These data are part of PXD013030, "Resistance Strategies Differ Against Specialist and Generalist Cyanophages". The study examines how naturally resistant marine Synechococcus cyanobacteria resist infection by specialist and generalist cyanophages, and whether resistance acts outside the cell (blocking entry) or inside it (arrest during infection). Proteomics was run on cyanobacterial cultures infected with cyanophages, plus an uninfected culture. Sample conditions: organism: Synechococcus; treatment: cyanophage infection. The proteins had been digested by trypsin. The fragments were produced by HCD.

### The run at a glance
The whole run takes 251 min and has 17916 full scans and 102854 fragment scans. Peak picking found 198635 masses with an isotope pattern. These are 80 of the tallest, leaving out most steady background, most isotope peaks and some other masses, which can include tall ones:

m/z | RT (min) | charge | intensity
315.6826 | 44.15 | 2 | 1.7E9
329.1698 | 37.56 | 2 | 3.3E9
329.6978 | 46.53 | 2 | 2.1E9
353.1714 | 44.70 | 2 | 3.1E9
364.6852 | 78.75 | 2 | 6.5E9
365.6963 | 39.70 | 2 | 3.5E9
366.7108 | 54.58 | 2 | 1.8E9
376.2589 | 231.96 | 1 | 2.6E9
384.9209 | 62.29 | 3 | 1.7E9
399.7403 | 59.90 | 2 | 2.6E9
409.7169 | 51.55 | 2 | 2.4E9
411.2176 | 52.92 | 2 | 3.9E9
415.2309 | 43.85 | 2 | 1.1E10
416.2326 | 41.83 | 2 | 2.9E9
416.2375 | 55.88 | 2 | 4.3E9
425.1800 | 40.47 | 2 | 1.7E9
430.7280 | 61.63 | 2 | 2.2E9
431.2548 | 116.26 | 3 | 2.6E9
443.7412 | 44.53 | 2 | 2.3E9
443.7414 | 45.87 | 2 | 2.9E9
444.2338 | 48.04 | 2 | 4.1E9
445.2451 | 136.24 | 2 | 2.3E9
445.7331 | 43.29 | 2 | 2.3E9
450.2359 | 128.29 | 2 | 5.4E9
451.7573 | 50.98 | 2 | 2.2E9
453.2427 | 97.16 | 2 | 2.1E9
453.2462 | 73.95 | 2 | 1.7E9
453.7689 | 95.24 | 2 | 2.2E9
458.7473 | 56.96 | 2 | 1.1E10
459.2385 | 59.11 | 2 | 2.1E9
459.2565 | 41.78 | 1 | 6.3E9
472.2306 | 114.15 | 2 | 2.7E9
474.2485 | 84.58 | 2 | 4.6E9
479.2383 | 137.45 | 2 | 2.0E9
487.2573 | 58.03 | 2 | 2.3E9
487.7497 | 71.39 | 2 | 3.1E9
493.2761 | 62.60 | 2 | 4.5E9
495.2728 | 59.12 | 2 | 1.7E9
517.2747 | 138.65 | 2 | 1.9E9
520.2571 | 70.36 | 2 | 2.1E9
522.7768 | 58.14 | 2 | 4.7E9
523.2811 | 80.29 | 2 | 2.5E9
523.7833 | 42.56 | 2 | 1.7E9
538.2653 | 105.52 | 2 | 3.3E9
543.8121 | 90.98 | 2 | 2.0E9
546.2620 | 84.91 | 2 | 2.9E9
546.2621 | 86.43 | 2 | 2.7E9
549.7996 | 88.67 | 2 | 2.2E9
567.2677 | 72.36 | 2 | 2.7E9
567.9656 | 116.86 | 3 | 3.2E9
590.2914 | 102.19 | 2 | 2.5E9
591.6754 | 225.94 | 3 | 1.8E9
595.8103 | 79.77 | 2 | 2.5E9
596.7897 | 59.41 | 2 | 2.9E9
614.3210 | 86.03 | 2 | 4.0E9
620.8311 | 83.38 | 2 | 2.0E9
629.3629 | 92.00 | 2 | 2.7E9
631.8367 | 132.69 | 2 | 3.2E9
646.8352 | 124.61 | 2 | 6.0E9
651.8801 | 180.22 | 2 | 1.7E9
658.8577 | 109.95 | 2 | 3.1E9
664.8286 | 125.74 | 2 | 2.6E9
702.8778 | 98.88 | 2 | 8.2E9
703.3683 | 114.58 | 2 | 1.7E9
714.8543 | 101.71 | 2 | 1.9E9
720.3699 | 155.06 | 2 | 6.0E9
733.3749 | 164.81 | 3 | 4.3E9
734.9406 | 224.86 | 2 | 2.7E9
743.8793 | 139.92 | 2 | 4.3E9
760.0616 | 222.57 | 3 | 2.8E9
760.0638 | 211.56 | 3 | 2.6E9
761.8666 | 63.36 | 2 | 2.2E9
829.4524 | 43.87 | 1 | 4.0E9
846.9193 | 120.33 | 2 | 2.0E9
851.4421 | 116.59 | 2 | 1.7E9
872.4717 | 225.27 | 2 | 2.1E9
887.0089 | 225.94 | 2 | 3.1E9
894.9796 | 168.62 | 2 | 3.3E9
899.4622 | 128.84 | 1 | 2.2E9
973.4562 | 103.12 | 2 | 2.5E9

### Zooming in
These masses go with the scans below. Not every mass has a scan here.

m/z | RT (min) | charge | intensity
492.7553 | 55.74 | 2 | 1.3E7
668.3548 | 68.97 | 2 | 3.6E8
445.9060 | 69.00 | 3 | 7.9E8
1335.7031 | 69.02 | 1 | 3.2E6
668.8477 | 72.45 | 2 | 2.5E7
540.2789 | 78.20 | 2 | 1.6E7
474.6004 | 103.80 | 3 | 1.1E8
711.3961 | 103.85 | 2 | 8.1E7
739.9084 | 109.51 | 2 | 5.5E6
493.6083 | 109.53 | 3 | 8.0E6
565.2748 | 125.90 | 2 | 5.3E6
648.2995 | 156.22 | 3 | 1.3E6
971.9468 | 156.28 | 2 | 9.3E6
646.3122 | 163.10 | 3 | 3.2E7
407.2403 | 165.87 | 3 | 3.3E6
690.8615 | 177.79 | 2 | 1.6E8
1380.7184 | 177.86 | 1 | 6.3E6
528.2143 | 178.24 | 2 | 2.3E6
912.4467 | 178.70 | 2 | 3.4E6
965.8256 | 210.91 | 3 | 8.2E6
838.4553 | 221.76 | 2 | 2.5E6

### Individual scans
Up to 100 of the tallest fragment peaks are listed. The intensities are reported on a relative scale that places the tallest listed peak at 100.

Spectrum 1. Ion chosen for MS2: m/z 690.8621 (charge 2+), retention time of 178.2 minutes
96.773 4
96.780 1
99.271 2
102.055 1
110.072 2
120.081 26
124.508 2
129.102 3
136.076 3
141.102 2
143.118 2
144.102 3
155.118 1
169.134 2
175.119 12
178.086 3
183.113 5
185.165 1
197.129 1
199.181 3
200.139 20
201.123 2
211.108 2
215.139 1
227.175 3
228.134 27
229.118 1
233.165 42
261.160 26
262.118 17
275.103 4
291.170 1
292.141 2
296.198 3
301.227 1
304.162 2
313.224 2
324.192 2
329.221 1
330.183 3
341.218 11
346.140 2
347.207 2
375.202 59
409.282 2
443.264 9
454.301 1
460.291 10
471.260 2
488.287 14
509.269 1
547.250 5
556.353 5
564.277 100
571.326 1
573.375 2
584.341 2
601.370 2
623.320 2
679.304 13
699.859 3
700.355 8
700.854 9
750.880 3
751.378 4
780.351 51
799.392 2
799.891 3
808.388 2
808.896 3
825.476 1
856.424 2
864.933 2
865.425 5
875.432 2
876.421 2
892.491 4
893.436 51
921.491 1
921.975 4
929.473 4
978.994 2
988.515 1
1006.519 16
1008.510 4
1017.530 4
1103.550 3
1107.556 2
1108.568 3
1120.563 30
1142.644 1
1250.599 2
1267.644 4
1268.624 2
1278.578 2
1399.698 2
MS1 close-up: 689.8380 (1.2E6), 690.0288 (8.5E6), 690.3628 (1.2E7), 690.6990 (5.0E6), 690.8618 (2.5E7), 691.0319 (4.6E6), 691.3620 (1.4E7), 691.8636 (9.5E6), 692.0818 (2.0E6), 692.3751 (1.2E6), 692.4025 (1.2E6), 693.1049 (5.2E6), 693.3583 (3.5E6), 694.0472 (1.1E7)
Fragment annotation:
mz,ion
175.119,y1 +R
304.162,y2 +E
564.277,y4 +PY
679.304,y5 +D
780.351,y6 +T
893.436,y7 +L
1006.519,y8 +L
1120.563,y9 +N
261.160,b2 +IF
375.202,b3 +N
488.287,b4 +L
601.370,b5 +L
547.250,y4-NH3
875.432,y7-H2O
988.515,y8-H2O
1250.599,y10-NH3
471.260,b4-NH3
584.341,b5-NH3
233.165,a2
347.207,a3
460.291,a4
573.375,a5
197.129,internal-LT-H2O
199.181,internal-LL-CO
200.139,internal-NL-CO
215.139,internal-LT
227.175,internal-LL
228.134,internal-NL
262.118,internal-FN
341.218,internal-NLL
102.055,imm E
120.081,imm F
136.076,imm Y
Candidate: IFNLLTDPYER (near certain)

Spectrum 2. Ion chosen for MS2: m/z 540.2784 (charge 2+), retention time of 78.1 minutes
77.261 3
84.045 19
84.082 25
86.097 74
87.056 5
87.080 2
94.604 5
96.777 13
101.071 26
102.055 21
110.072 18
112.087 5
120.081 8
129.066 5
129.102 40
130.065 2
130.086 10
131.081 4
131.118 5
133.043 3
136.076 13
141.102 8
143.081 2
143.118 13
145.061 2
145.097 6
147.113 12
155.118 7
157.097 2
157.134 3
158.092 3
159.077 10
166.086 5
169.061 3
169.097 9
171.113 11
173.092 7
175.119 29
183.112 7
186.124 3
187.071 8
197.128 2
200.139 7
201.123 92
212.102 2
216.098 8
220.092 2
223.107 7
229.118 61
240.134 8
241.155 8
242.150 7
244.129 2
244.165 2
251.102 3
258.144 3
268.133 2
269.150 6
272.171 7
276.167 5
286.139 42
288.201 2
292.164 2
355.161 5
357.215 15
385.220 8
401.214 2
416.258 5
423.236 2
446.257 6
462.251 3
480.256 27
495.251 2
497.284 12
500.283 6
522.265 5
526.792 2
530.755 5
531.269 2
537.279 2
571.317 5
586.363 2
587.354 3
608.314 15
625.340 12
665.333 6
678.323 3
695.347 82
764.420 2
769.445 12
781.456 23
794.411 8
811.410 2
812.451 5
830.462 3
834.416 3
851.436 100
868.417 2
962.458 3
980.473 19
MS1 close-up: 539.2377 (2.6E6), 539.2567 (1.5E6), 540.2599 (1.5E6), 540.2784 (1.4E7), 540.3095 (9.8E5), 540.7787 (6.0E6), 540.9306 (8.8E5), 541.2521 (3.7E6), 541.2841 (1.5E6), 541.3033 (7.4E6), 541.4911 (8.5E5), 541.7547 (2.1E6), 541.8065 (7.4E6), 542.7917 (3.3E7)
Fragment annotation:
mz,ion
175.119,y1 +R
276.167,y2 +T
423.236,y3 +F
480.256,y4 +G
608.314,y5 +Q
695.347,y6 +S
794.411,y7 +V
851.436,y8 +G
980.473,y9 +E
229.118,b2 +VE
286.139,b3 +G
158.092,y1-NH3
678.323,y6-NH3
834.416,y8-NH3
201.123,a2
258.144,a3
531.269,parent-H2O^2
129.102,internal-GV-CO
157.097,internal-GV
159.077,internal-EG-CO
169.061,internal-EG-H2O
187.071,internal-EG
216.098,internal-SQ
244.129,internal-GVS
84.045,imm E-H2O
101.071,imm Q
102.055,imm E
112.087,imm R-NH3
120.081,imm F
Candidate: VEGVSQGFTR (near certain)

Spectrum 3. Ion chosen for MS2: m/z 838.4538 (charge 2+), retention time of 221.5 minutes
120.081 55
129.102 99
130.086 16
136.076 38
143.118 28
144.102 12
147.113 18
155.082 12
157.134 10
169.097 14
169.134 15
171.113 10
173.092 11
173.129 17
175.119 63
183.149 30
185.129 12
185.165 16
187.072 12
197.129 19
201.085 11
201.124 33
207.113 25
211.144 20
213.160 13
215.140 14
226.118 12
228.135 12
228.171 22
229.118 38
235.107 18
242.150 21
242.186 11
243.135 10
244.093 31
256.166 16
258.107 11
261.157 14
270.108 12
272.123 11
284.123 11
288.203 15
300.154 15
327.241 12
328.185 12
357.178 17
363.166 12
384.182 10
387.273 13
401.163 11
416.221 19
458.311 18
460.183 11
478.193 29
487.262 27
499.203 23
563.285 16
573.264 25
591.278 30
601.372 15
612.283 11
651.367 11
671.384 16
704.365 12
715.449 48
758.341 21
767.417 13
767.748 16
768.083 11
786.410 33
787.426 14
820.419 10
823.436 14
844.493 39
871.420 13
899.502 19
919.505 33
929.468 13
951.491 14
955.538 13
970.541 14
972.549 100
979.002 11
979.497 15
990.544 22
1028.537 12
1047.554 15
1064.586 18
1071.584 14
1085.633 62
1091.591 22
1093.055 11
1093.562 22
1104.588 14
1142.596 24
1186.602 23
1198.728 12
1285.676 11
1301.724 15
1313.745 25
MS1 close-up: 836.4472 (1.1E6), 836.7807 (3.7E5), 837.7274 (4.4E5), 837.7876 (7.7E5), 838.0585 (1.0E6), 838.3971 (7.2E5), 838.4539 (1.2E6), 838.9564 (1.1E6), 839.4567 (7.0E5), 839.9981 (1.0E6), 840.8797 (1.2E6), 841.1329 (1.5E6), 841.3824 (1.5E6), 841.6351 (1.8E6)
Fragment annotation:
mz,ion
175.119,y1 +R
288.203,y2 +I
458.311,y4 +GL
715.449,y7 +GSL
844.493,y8 +E
972.549,y9 +Q
1085.633,y10 +I
1198.728,y11 +L
1313.745,y12 +D
235.107,b2 +SF
363.166,b3 +Q
478.193,b4 +D
591.278,b5 +L
704.365,b6 +I
460.183,b4-H2O
573.264,b5-H2O
207.113,a2
563.285,a5
357.178,internal-QDL
120.081,imm F
Candidate: SFQDLIQEGSLGLIR (near certain)

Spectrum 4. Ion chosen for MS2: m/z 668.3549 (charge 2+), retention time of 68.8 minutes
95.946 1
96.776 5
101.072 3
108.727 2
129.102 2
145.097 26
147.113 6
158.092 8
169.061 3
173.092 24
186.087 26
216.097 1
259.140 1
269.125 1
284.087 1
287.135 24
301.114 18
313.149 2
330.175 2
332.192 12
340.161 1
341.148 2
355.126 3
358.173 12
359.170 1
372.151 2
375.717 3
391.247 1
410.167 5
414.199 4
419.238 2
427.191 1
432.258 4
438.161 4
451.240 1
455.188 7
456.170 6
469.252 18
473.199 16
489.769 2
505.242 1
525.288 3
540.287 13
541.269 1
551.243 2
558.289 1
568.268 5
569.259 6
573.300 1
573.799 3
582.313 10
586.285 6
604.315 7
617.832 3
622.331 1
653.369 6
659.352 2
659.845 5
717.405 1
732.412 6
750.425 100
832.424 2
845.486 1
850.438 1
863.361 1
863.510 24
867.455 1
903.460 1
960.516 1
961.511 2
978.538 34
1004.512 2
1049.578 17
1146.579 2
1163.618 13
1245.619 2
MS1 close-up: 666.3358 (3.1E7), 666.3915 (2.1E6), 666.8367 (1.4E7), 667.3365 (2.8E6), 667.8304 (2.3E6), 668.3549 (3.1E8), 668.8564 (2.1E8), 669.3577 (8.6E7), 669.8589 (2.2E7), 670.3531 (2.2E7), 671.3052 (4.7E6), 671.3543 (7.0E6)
Fragment annotation:
mz,ion
147.113,y1 +K
332.192,y3 +GQ
469.252,y4 +H
540.287,y5 +A
653.369,y6 +L
750.425,y7 +P
375.717,y7^2
863.510,y8 +L
432.258,y8^2
978.538,y9 +D
489.769,y9^2
1049.578,y10 +A
525.288,y10^2
1163.618,y11 +N
582.313,y11^2
617.832,y12^2 +A
173.092,b2 +TA
287.135,b3 +N
358.173,b4 +A
473.199,b5 +D
586.285,b6 +L
867.455,b9 +PLA
1004.512,b10 +H
129.102,y1-H2O
451.240,y4-H2O
960.516,y9-H2O
961.511,y9-NH3
1146.579,y11-NH3
573.799,y11-NH3^2
269.125,b3-H2O
340.161,b4-H2O
341.148,b4-NH3
455.188,b5-H2O
456.170,b5-NH3
568.268,b6-H2O
569.259,b6-NH3
850.438,b9-NH3
145.097,a2
259.140,a3
330.175,a4
558.289,a6
659.352,parent-H2O^2
659.845,parent-NH3^2
158.092,internal-AN-CO
186.087,internal-AN
301.114,internal-NAD
372.151,internal-ANAD
414.199,internal-NADL
419.238,internal-PLAH
101.072,imm Q
Candidate: TANADLPLAHGQK (near certain)

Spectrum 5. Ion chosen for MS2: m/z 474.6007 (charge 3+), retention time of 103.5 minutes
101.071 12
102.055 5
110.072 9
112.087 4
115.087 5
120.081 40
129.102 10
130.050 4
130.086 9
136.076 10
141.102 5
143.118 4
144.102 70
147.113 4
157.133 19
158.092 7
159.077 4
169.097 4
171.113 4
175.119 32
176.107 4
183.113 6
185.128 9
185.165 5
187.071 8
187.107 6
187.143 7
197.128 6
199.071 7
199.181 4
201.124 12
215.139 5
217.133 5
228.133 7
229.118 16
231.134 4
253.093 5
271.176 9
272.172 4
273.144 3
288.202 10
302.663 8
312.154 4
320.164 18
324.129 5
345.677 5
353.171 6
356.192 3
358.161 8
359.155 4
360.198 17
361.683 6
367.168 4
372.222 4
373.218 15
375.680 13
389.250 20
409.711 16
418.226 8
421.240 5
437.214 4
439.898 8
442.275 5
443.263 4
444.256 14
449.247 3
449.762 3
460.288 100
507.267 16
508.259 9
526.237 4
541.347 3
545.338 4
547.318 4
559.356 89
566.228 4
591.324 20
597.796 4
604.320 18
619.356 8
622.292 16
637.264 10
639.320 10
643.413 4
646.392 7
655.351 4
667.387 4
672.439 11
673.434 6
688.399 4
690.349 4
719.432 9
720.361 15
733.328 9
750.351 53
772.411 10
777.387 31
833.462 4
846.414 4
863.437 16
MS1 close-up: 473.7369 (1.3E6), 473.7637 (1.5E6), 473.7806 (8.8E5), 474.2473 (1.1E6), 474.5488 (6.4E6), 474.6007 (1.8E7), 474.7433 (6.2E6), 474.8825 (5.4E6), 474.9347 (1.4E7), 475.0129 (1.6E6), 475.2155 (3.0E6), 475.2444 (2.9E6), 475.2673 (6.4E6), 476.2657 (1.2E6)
Fragment annotation:
mz,ion
175.119,y1 +R
288.202,y2 +I
389.250,y3 +T
460.288,y4 +A
559.356,y5 +V
672.439,y6 +L
185.128,b2 +IA
437.214,b4 +DH
622.292,b6 +AN
750.351,b7 +Q
375.680,b7^2
863.437,b8 +L
158.092,y1-NH3
271.176,y2-NH3
372.222,y3-NH3
442.275,y4-H2O
443.263,y4-NH3
541.347,y5-H2O
733.328,b7-NH3
367.168,b7-NH3^2
846.414,b8-NH3
157.133,a2
143.118,internal-VA-CO
159.077,internal-AD-CO
171.113,internal-VA
187.071,internal-AD
187.143,internal-TI-CO
197.128,internal-TI-H2O
215.139,internal-TI
253.093,internal-DH
324.129,internal-ADH
356.192,internal-NQL
101.071,imm Q
110.072,imm H
112.087,imm R-NH3
Candidate: IADHANQLVATIR (near certain)

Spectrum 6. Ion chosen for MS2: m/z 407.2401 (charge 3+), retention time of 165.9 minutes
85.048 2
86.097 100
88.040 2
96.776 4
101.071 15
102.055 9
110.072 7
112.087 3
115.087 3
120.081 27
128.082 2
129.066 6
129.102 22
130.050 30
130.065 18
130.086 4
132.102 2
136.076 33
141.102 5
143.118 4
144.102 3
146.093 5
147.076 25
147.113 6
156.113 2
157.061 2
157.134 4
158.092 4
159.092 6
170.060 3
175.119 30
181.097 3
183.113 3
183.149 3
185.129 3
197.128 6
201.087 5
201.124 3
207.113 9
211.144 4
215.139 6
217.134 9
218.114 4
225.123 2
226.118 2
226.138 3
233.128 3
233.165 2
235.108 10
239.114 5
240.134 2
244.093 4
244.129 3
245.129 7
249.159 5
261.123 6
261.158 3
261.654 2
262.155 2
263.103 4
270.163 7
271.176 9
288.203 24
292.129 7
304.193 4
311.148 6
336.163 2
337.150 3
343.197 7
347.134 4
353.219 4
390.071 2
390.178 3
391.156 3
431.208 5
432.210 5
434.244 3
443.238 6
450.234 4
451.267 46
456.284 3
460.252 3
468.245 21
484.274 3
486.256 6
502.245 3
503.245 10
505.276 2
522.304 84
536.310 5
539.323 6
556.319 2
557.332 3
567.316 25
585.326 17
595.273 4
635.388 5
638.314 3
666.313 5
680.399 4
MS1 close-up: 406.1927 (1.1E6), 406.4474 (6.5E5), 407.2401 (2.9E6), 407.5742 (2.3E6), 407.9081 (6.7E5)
Fragment annotation:
mz,ion
175.119,y1 +R
288.203,y2 +L
451.267,y3 +Y
226.138,y3^2
522.304,y4 +A
261.654,y4^2
635.388,y5 +L
486.256,b4
585.326,b5 +V
158.092,y1-NH3
271.176,y2-NH3
434.244,y3-NH3
505.276,y4-NH3
225.123,b2-H2O
353.219,b3-H2O
468.245,b4-H2O
567.316,b5-H2O
680.399,b6-H2O
102.055,a1
215.139,a2
557.332,a5
157.134,internal-LA-CO
185.129,internal-LA
207.113,internal-AY-CO
235.108,internal-AY
244.129,internal-KD
343.197,internal-KDV
456.284,internal-IKDV
86.097,imm L/I
88.040,imm D
112.087,imm R-NH3
136.076,imm Y
Candidate: EIKDVLAYLR (near certain)

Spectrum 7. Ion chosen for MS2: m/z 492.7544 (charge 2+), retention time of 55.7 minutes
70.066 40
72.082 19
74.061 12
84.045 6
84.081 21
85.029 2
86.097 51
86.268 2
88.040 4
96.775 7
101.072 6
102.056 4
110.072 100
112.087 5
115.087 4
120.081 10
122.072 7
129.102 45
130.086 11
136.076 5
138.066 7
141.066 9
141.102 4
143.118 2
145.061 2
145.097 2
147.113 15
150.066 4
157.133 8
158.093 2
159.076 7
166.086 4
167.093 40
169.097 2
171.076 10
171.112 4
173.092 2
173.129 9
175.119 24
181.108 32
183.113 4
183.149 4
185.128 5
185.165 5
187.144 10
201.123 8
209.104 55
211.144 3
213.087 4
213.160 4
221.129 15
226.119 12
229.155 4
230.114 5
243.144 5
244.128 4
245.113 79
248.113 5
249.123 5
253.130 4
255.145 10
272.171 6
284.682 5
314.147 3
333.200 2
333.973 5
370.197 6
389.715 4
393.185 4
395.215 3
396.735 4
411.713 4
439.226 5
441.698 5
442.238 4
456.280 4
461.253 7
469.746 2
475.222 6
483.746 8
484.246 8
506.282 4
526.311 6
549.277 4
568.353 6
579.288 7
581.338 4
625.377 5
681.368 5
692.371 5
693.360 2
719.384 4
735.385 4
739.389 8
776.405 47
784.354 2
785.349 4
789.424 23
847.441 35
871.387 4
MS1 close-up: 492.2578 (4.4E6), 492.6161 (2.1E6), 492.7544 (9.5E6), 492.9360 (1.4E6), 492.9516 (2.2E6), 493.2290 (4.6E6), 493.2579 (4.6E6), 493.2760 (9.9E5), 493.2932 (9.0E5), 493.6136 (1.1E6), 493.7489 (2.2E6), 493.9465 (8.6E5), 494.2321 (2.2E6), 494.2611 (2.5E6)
Fragment annotation:
mz,ion
175.119,y1 +R
272.171,y2 +P
549.277,y4 +NY
719.384,y6 +GI
776.405,y7 +G
847.441,y8 +A
209.104,b2 +HA
158.093,y1-NH3
255.145,y2-NH3
248.113,b3-H2O
181.108,a2
483.746,parent-H2O^2
484.246,parent-NH3^2
143.118,internal-GI-CO
171.112,internal-GI
70.066,imm P
86.097,imm L/I
110.072,imm H
112.087,imm R-NH3
136.076,imm Y
Candidate: HAGGINYPR (near certain)

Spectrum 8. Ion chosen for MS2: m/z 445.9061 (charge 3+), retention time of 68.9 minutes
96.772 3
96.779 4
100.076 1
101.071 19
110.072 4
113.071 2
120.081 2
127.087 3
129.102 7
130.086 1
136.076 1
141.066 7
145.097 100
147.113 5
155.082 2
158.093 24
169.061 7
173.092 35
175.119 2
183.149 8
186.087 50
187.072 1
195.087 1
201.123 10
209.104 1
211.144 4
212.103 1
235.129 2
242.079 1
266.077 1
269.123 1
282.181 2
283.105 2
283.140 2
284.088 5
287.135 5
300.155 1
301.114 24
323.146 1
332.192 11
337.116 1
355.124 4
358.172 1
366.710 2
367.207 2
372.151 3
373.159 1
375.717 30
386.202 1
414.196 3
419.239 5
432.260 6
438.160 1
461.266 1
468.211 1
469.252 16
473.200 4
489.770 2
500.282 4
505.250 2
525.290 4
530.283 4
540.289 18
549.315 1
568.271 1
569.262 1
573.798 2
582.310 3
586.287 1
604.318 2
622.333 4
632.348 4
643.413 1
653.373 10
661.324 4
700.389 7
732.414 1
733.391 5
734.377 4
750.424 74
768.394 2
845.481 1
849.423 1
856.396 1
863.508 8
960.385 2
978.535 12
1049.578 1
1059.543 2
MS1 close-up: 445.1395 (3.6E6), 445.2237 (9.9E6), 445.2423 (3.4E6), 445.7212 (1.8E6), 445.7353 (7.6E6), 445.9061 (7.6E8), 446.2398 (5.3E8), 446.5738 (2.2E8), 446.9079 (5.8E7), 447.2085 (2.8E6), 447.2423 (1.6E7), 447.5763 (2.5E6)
The same neutral mass as scan 4, at another charge and at about the same time. The peaks in common include that scan's y7^2, y8, y8^2, y9, y9^2, y10, y10^2 and y11^2.
Fragment annotation:
mz,ion
147.113,y1 +K
332.192,y3 +GQ
469.252,y4 +H
235.129,y4^2
540.289,y5 +A
653.373,y6 +L
750.424,y7 +P
375.717,y7^2
863.508,y8 +L
432.260,y8^2
978.535,y9 +D
489.770,y9^2
1049.578,y10 +A
525.290,y10^2
582.310,y11^2 +N
173.092,b2 +TA
287.135,b3 +N
358.172,b4 +A
473.200,b5 +D
586.287,b6 +L
129.102,y1-H2O
130.086,y1-NH3
367.207,y7-NH3^2
573.798,y11-NH3^2
155.082,b2-H2O
269.123,b3-H2O
568.271,b6-H2O
569.262,b6-NH3
145.097,a2
158.093,internal-AN-CO
183.149,internal-LP-CO
186.087,internal-AN
187.072,internal-AD
195.087,internal-HG
209.104,internal-AH
211.144,internal-LP
282.181,internal-PLA
300.155,internal-ADL
301.114,internal-NAD
323.146,internal-HGQ
372.151,internal-ANAD
414.196,internal-NADL
419.239,internal-PLAH
604.318,internal-PLAHGQ
101.071,imm Q
110.072,imm H
Candidate: TANADLPLAHGQK (near certain)

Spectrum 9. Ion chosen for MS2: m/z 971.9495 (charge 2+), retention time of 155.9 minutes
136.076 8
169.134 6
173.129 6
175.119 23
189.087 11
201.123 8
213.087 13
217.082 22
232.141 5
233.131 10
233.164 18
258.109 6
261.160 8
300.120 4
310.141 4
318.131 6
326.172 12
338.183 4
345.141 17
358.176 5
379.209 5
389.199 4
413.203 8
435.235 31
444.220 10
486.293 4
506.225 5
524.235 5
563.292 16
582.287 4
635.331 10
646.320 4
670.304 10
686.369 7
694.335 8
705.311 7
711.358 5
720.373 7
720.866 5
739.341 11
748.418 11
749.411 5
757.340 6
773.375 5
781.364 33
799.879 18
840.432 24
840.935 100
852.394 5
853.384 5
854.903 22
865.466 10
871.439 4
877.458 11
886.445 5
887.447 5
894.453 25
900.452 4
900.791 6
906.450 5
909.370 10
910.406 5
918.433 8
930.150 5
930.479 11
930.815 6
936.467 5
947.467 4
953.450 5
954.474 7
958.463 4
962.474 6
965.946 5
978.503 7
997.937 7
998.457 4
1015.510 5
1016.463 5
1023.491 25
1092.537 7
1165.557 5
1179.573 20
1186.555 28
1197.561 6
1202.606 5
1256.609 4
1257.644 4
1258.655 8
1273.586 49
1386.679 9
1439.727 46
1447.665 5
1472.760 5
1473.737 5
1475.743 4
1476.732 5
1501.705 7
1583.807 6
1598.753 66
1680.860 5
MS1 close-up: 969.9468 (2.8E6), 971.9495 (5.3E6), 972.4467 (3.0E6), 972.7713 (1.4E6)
Fragment annotation:
mz,ion
175.119,y1 +R
435.235,y3 +P(ox)F
563.292,y4 +Q
694.335,y5 +M
781.364,y6 +S
894.453,y7 +I
1023.491,y8 +E
1186.555,y9 +Y
1273.586,y10 +S
1386.679,y11 +L
1501.705,y12 +D
1598.753,y13 +P
799.879,y13^2
345.141,b3 +SE(me)N
670.304,b6 +PDL
757.340,b7 +S
213.087,b2-H2O
326.172,internal-PDL
413.203,internal-PDLS
705.311,internal-PDLSYE
136.076,imm Y
Candidate: SE(me)NPDLSYEISMQP(ox)FR (very likely)

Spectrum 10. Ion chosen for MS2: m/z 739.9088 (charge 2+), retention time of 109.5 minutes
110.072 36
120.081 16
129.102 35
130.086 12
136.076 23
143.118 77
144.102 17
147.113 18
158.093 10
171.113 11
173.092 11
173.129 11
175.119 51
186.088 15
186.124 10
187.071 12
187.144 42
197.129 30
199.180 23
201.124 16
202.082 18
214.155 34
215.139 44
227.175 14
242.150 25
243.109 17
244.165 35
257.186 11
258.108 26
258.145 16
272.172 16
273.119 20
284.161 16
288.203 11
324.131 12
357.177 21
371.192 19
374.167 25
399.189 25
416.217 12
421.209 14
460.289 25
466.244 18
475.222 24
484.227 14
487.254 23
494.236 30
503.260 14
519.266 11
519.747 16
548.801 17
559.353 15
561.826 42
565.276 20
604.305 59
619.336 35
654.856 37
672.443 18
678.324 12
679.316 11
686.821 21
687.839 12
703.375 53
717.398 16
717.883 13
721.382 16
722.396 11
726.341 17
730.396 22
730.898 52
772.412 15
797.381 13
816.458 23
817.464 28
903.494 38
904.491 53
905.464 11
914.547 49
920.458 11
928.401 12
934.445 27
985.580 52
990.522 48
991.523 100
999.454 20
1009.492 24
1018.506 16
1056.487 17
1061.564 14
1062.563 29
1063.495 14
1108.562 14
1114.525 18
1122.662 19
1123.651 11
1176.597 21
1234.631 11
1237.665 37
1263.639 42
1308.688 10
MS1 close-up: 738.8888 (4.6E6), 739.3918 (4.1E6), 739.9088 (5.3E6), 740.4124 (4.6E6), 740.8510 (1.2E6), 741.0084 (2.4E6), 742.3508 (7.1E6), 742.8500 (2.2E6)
Relative to scan 5, the neutral mass is about 57.02 Da heavier. Shared peaks include scan 5's y1, y2, y4, y5 and y6. Moved by the same mass: that scan's b2 to 242.150, b4 to 494.236, b6 to 679.316, b8 to 920.458.
Fragment annotation:
mz,ion
175.119,y1 +R
288.203,y2 +I
460.289,y4 +AT
559.353,y5 +V
672.443,y6 +L
914.547,y8 +NQ
985.580,y9 +A
561.826,y10^2 +H
1237.665,y11 +D
619.336,y11^2
654.856,y12^2 +A
171.113,b1 +(cam)-I
242.150,b2 +A
357.177,b3 +D
494.236,b4 +H
565.276,b5 +A
679.316,b6 +N
920.458,b8 +QL
158.093,y1-NH3
143.118,a1
214.155,a2
466.244,a4
730.898,parent-H2O^2
324.131,internal-ADH
110.072,imm H
Candidate: (cam)-IADHANQLVATIR (very likely)

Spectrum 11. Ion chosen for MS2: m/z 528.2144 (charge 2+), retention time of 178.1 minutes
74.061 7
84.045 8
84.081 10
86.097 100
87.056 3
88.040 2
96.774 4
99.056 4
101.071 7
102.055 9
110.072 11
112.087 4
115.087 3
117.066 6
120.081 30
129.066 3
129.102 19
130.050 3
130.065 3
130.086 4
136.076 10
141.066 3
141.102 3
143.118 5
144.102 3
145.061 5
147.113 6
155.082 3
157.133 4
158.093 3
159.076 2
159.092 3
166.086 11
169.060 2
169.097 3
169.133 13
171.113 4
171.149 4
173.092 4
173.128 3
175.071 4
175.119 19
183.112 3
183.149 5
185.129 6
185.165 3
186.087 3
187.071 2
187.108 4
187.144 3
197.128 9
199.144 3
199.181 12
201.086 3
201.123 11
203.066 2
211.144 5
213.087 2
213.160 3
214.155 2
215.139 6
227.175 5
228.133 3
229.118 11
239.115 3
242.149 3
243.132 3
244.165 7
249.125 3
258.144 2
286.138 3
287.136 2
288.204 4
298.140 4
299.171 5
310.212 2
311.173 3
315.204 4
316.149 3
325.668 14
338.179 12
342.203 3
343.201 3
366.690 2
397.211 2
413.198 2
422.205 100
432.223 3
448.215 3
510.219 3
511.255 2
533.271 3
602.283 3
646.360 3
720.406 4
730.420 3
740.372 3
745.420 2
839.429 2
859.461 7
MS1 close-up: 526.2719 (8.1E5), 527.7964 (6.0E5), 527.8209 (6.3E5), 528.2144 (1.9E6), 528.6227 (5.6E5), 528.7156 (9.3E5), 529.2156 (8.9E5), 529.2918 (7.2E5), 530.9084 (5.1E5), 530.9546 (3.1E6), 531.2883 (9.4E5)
Fragment annotation: no assignments
Candidate: no confident match

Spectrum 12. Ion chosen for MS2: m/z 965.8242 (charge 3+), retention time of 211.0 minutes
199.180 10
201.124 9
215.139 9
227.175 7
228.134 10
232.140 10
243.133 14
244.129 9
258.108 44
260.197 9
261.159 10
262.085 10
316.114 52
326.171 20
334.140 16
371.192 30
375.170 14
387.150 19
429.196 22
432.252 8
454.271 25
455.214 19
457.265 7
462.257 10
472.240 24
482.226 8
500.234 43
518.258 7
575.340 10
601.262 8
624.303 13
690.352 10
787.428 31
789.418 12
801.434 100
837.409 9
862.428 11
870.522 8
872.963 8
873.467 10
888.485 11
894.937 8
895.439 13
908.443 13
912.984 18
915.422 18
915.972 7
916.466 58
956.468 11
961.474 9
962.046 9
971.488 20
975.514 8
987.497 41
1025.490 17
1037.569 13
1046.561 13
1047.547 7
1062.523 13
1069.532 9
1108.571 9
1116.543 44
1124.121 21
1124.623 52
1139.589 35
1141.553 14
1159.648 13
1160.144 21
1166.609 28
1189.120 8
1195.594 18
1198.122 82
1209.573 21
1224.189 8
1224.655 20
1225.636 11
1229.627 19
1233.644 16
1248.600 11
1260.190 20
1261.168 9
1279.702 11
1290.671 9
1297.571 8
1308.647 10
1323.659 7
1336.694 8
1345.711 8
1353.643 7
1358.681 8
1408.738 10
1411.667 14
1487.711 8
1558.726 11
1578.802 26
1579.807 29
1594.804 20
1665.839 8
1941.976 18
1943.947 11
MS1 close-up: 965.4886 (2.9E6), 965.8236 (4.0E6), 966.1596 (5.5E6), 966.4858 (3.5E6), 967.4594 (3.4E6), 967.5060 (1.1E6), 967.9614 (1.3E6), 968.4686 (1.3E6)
Fragment annotation:
mz,ion
260.197,y2 +LK
462.257,y4 +SD
575.340,y5 +L
801.434,y7 +PE
916.466,y8 +D
987.497,y9 +A
1116.543,y10 +E
1229.627,y11 +I
1358.681,y12 +E
1487.711,y13 +E
1941.976,y17
971.488,y17^2
1665.839,b15
316.114,internal-EAD
429.196,internal-IEAD
455.214,internal-DPEL
Candidate: GEGLKPLEQ(deam)PPLFEEIEADPELSDLK via the M+1 peak (very likely)

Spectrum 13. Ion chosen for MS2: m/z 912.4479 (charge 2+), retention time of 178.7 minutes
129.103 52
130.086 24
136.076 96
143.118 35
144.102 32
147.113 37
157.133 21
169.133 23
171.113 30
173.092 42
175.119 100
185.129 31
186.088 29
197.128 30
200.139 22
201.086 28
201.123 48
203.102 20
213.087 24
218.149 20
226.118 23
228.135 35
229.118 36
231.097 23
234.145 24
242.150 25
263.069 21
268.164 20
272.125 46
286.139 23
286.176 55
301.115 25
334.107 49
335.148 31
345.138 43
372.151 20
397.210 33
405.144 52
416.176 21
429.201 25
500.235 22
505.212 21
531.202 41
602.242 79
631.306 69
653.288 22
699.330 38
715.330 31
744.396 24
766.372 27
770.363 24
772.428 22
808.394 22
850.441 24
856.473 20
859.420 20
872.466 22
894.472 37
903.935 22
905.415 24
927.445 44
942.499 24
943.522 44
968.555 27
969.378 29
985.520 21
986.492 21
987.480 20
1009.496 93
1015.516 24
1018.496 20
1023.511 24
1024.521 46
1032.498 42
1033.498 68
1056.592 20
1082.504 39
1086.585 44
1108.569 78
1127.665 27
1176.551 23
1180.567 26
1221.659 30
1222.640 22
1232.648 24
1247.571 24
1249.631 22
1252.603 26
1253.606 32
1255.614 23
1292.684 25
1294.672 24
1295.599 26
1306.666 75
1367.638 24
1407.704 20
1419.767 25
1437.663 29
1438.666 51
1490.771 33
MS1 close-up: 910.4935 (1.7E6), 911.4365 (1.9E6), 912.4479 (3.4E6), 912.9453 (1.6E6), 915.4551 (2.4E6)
Fragment annotation:
mz,ion
175.119,y1 +R
631.306,y5
744.396,y6 +L
985.520,y8 +LQ
1086.585,y9 +T
1249.631,y10 +Y
1306.666,y11 +G
1419.767,y12 +L
1490.771,y13 +A
334.107,b3 +(ac)-GM(ox)S
405.144,b4 +A
416.176,y3-NH3
1176.551,b11-NH3
903.935,parent-NH3^2
242.150,internal-ALG
136.076,imm Y
Candidate: (ac)-GM(ox)SALGYTLQLPTEER (very likely)

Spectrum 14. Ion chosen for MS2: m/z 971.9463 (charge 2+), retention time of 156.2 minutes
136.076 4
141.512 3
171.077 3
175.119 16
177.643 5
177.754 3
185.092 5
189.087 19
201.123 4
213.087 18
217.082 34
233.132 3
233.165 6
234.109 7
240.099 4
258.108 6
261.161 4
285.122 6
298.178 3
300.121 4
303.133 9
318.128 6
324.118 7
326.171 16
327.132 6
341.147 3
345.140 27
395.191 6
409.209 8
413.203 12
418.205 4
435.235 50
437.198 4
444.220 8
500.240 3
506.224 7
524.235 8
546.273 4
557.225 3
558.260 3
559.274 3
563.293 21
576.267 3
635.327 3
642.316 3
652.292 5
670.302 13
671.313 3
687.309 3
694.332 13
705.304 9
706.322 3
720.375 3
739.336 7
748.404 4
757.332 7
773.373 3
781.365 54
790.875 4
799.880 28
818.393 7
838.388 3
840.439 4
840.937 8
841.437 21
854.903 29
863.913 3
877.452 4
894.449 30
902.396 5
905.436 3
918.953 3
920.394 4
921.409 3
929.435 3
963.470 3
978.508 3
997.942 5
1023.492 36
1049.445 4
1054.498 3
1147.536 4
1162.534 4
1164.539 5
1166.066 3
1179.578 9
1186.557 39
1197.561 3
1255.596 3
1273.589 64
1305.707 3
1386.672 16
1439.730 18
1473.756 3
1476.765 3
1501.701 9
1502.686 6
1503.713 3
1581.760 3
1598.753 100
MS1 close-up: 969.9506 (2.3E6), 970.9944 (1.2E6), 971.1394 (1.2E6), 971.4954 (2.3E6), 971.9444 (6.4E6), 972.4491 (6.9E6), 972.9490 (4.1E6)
Fragment annotation: no assignments
Candidate: unknown

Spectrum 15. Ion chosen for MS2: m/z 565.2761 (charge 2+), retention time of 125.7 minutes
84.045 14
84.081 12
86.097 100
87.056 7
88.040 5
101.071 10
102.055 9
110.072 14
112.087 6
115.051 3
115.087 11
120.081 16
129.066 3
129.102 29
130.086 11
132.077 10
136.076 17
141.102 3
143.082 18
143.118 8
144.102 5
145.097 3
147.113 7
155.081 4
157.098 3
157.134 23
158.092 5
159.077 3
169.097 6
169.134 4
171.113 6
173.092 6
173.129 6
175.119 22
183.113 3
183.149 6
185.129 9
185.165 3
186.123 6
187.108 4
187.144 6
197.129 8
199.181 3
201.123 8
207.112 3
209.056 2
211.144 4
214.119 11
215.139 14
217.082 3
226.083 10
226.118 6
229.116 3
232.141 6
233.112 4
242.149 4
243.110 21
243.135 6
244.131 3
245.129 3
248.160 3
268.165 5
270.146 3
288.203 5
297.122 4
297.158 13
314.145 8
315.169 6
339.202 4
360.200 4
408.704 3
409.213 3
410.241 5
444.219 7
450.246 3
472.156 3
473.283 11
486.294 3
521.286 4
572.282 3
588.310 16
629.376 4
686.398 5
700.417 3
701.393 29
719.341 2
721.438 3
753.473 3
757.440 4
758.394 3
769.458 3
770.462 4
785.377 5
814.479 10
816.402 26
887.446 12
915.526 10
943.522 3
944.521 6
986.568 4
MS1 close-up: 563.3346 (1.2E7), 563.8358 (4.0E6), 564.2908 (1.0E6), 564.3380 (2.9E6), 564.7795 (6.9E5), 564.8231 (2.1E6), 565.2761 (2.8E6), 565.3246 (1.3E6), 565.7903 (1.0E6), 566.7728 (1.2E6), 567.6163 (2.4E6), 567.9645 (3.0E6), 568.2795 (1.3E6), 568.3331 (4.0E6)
Fragment annotation:
mz,ion
175.119,y1 +R
409.213,y3 +FS
572.282,y4 +Y
719.341,y5 +F
816.402,y6 +P
408.704,y6^2
887.446,y7 +A
444.219,y7^2
243.110,b2 +NQ
314.145,b3 +A
158.092,y1-NH3
226.083,b2-NH3
297.122,b3-NH3
87.056,a1
84.045,imm Q-NH3
101.071,imm Q
112.087,imm R-NH3
120.081,imm F
136.076,imm Y
Candidate: NQAPFYFSR (near certain)

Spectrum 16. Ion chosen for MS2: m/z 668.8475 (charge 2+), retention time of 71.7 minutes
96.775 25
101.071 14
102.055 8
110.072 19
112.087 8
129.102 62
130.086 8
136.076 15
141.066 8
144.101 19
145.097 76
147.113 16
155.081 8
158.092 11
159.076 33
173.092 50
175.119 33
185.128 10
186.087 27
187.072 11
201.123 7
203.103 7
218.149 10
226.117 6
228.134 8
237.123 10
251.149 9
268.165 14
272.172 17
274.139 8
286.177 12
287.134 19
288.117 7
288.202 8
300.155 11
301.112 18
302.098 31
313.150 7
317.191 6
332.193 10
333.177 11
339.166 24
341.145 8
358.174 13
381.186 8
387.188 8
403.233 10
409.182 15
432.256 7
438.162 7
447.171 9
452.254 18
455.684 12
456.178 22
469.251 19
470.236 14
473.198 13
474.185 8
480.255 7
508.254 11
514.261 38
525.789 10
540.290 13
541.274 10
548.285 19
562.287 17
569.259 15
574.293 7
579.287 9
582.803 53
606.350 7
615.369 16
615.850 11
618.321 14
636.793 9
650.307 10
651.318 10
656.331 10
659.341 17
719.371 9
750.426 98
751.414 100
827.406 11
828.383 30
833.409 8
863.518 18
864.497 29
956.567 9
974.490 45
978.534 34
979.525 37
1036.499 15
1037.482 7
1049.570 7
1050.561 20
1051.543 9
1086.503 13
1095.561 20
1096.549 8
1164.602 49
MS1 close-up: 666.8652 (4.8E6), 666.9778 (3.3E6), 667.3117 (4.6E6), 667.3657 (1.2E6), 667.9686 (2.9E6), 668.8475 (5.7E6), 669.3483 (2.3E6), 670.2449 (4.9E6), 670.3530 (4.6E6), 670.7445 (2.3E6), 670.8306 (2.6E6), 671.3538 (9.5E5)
Against scan 8, this peptide measures about 0.98 Da heavier. Recurring here: scan 8's b2, b3, b4, b5 and y1. Shifted by that mass: that scan's y3 to 333.177, y4 to 470.236, y5 to 541.274, y7 to 751.414, y8 to 864.497.
Fragment annotation:
mz,ion
147.113,y1 +K
333.177,y3 +GQ(deam)
470.236,y4 +H
541.274,y5 +A
751.414,y7 +PL
864.497,y8 +L
979.525,y9 +D
1050.561,y10 +A
525.789,y10^2
1164.602,y11 +N
582.803,y11^2
618.321,y12^2 +A
173.092,b2 +TA
287.134,b3 +N
358.174,b4 +A
473.198,b5 +D
129.102,y1-H2O
130.086,y1-NH3
574.293,y11-NH3^2
155.081,b2-H2O
341.145,b4-NH3
456.178,b5-NH3
569.259,b6-NH3
145.097,a2
300.155,internal-ADL
301.112,internal-NAD
110.072,imm H
Candidate: TANADLPLAHGQ(deam)K (toss-up); alternatively TAN(deam)ADLPLAHGQK (long shot)
These differ only in where the modification sits.

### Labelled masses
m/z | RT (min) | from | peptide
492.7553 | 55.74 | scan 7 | HAGGINYPR
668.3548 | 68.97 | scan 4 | TANADLPLAHGQK
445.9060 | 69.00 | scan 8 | TANADLPLAHGQK
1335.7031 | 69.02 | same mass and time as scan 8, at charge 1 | TANADLPLAHGQK
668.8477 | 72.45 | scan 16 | TANADLPLAHGQ(deam)K (uncertain)
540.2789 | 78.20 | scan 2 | VEGVSQGFTR
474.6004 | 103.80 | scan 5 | IADHANQLVATIR
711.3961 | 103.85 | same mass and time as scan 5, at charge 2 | IADHANQLVATIR
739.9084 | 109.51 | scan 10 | (cam)-IADHANQLVATIR
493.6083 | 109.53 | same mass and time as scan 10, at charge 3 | (cam)-IADHANQLVATIR
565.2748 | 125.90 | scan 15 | NQAPFYFSR
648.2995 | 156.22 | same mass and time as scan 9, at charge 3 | SE(me)NPDLSYEISMQP(ox)FR
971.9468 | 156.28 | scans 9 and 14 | SE(me)NPDLSYEISMQP(ox)FR
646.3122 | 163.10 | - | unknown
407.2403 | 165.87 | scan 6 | EIKDVLAYLR
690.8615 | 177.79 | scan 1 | IFNLLTDPYER
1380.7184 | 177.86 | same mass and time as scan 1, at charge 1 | IFNLLTDPYER
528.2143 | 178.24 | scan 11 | unknown
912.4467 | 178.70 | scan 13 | (ac)-GM(ox)SALGYTLQLPTEER
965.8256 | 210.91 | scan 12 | GEGLKPLEQ(deam)PPLFEEIEADPELSDLK via the M+1 peak
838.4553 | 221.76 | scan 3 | SFQDLIQEGSLGLIR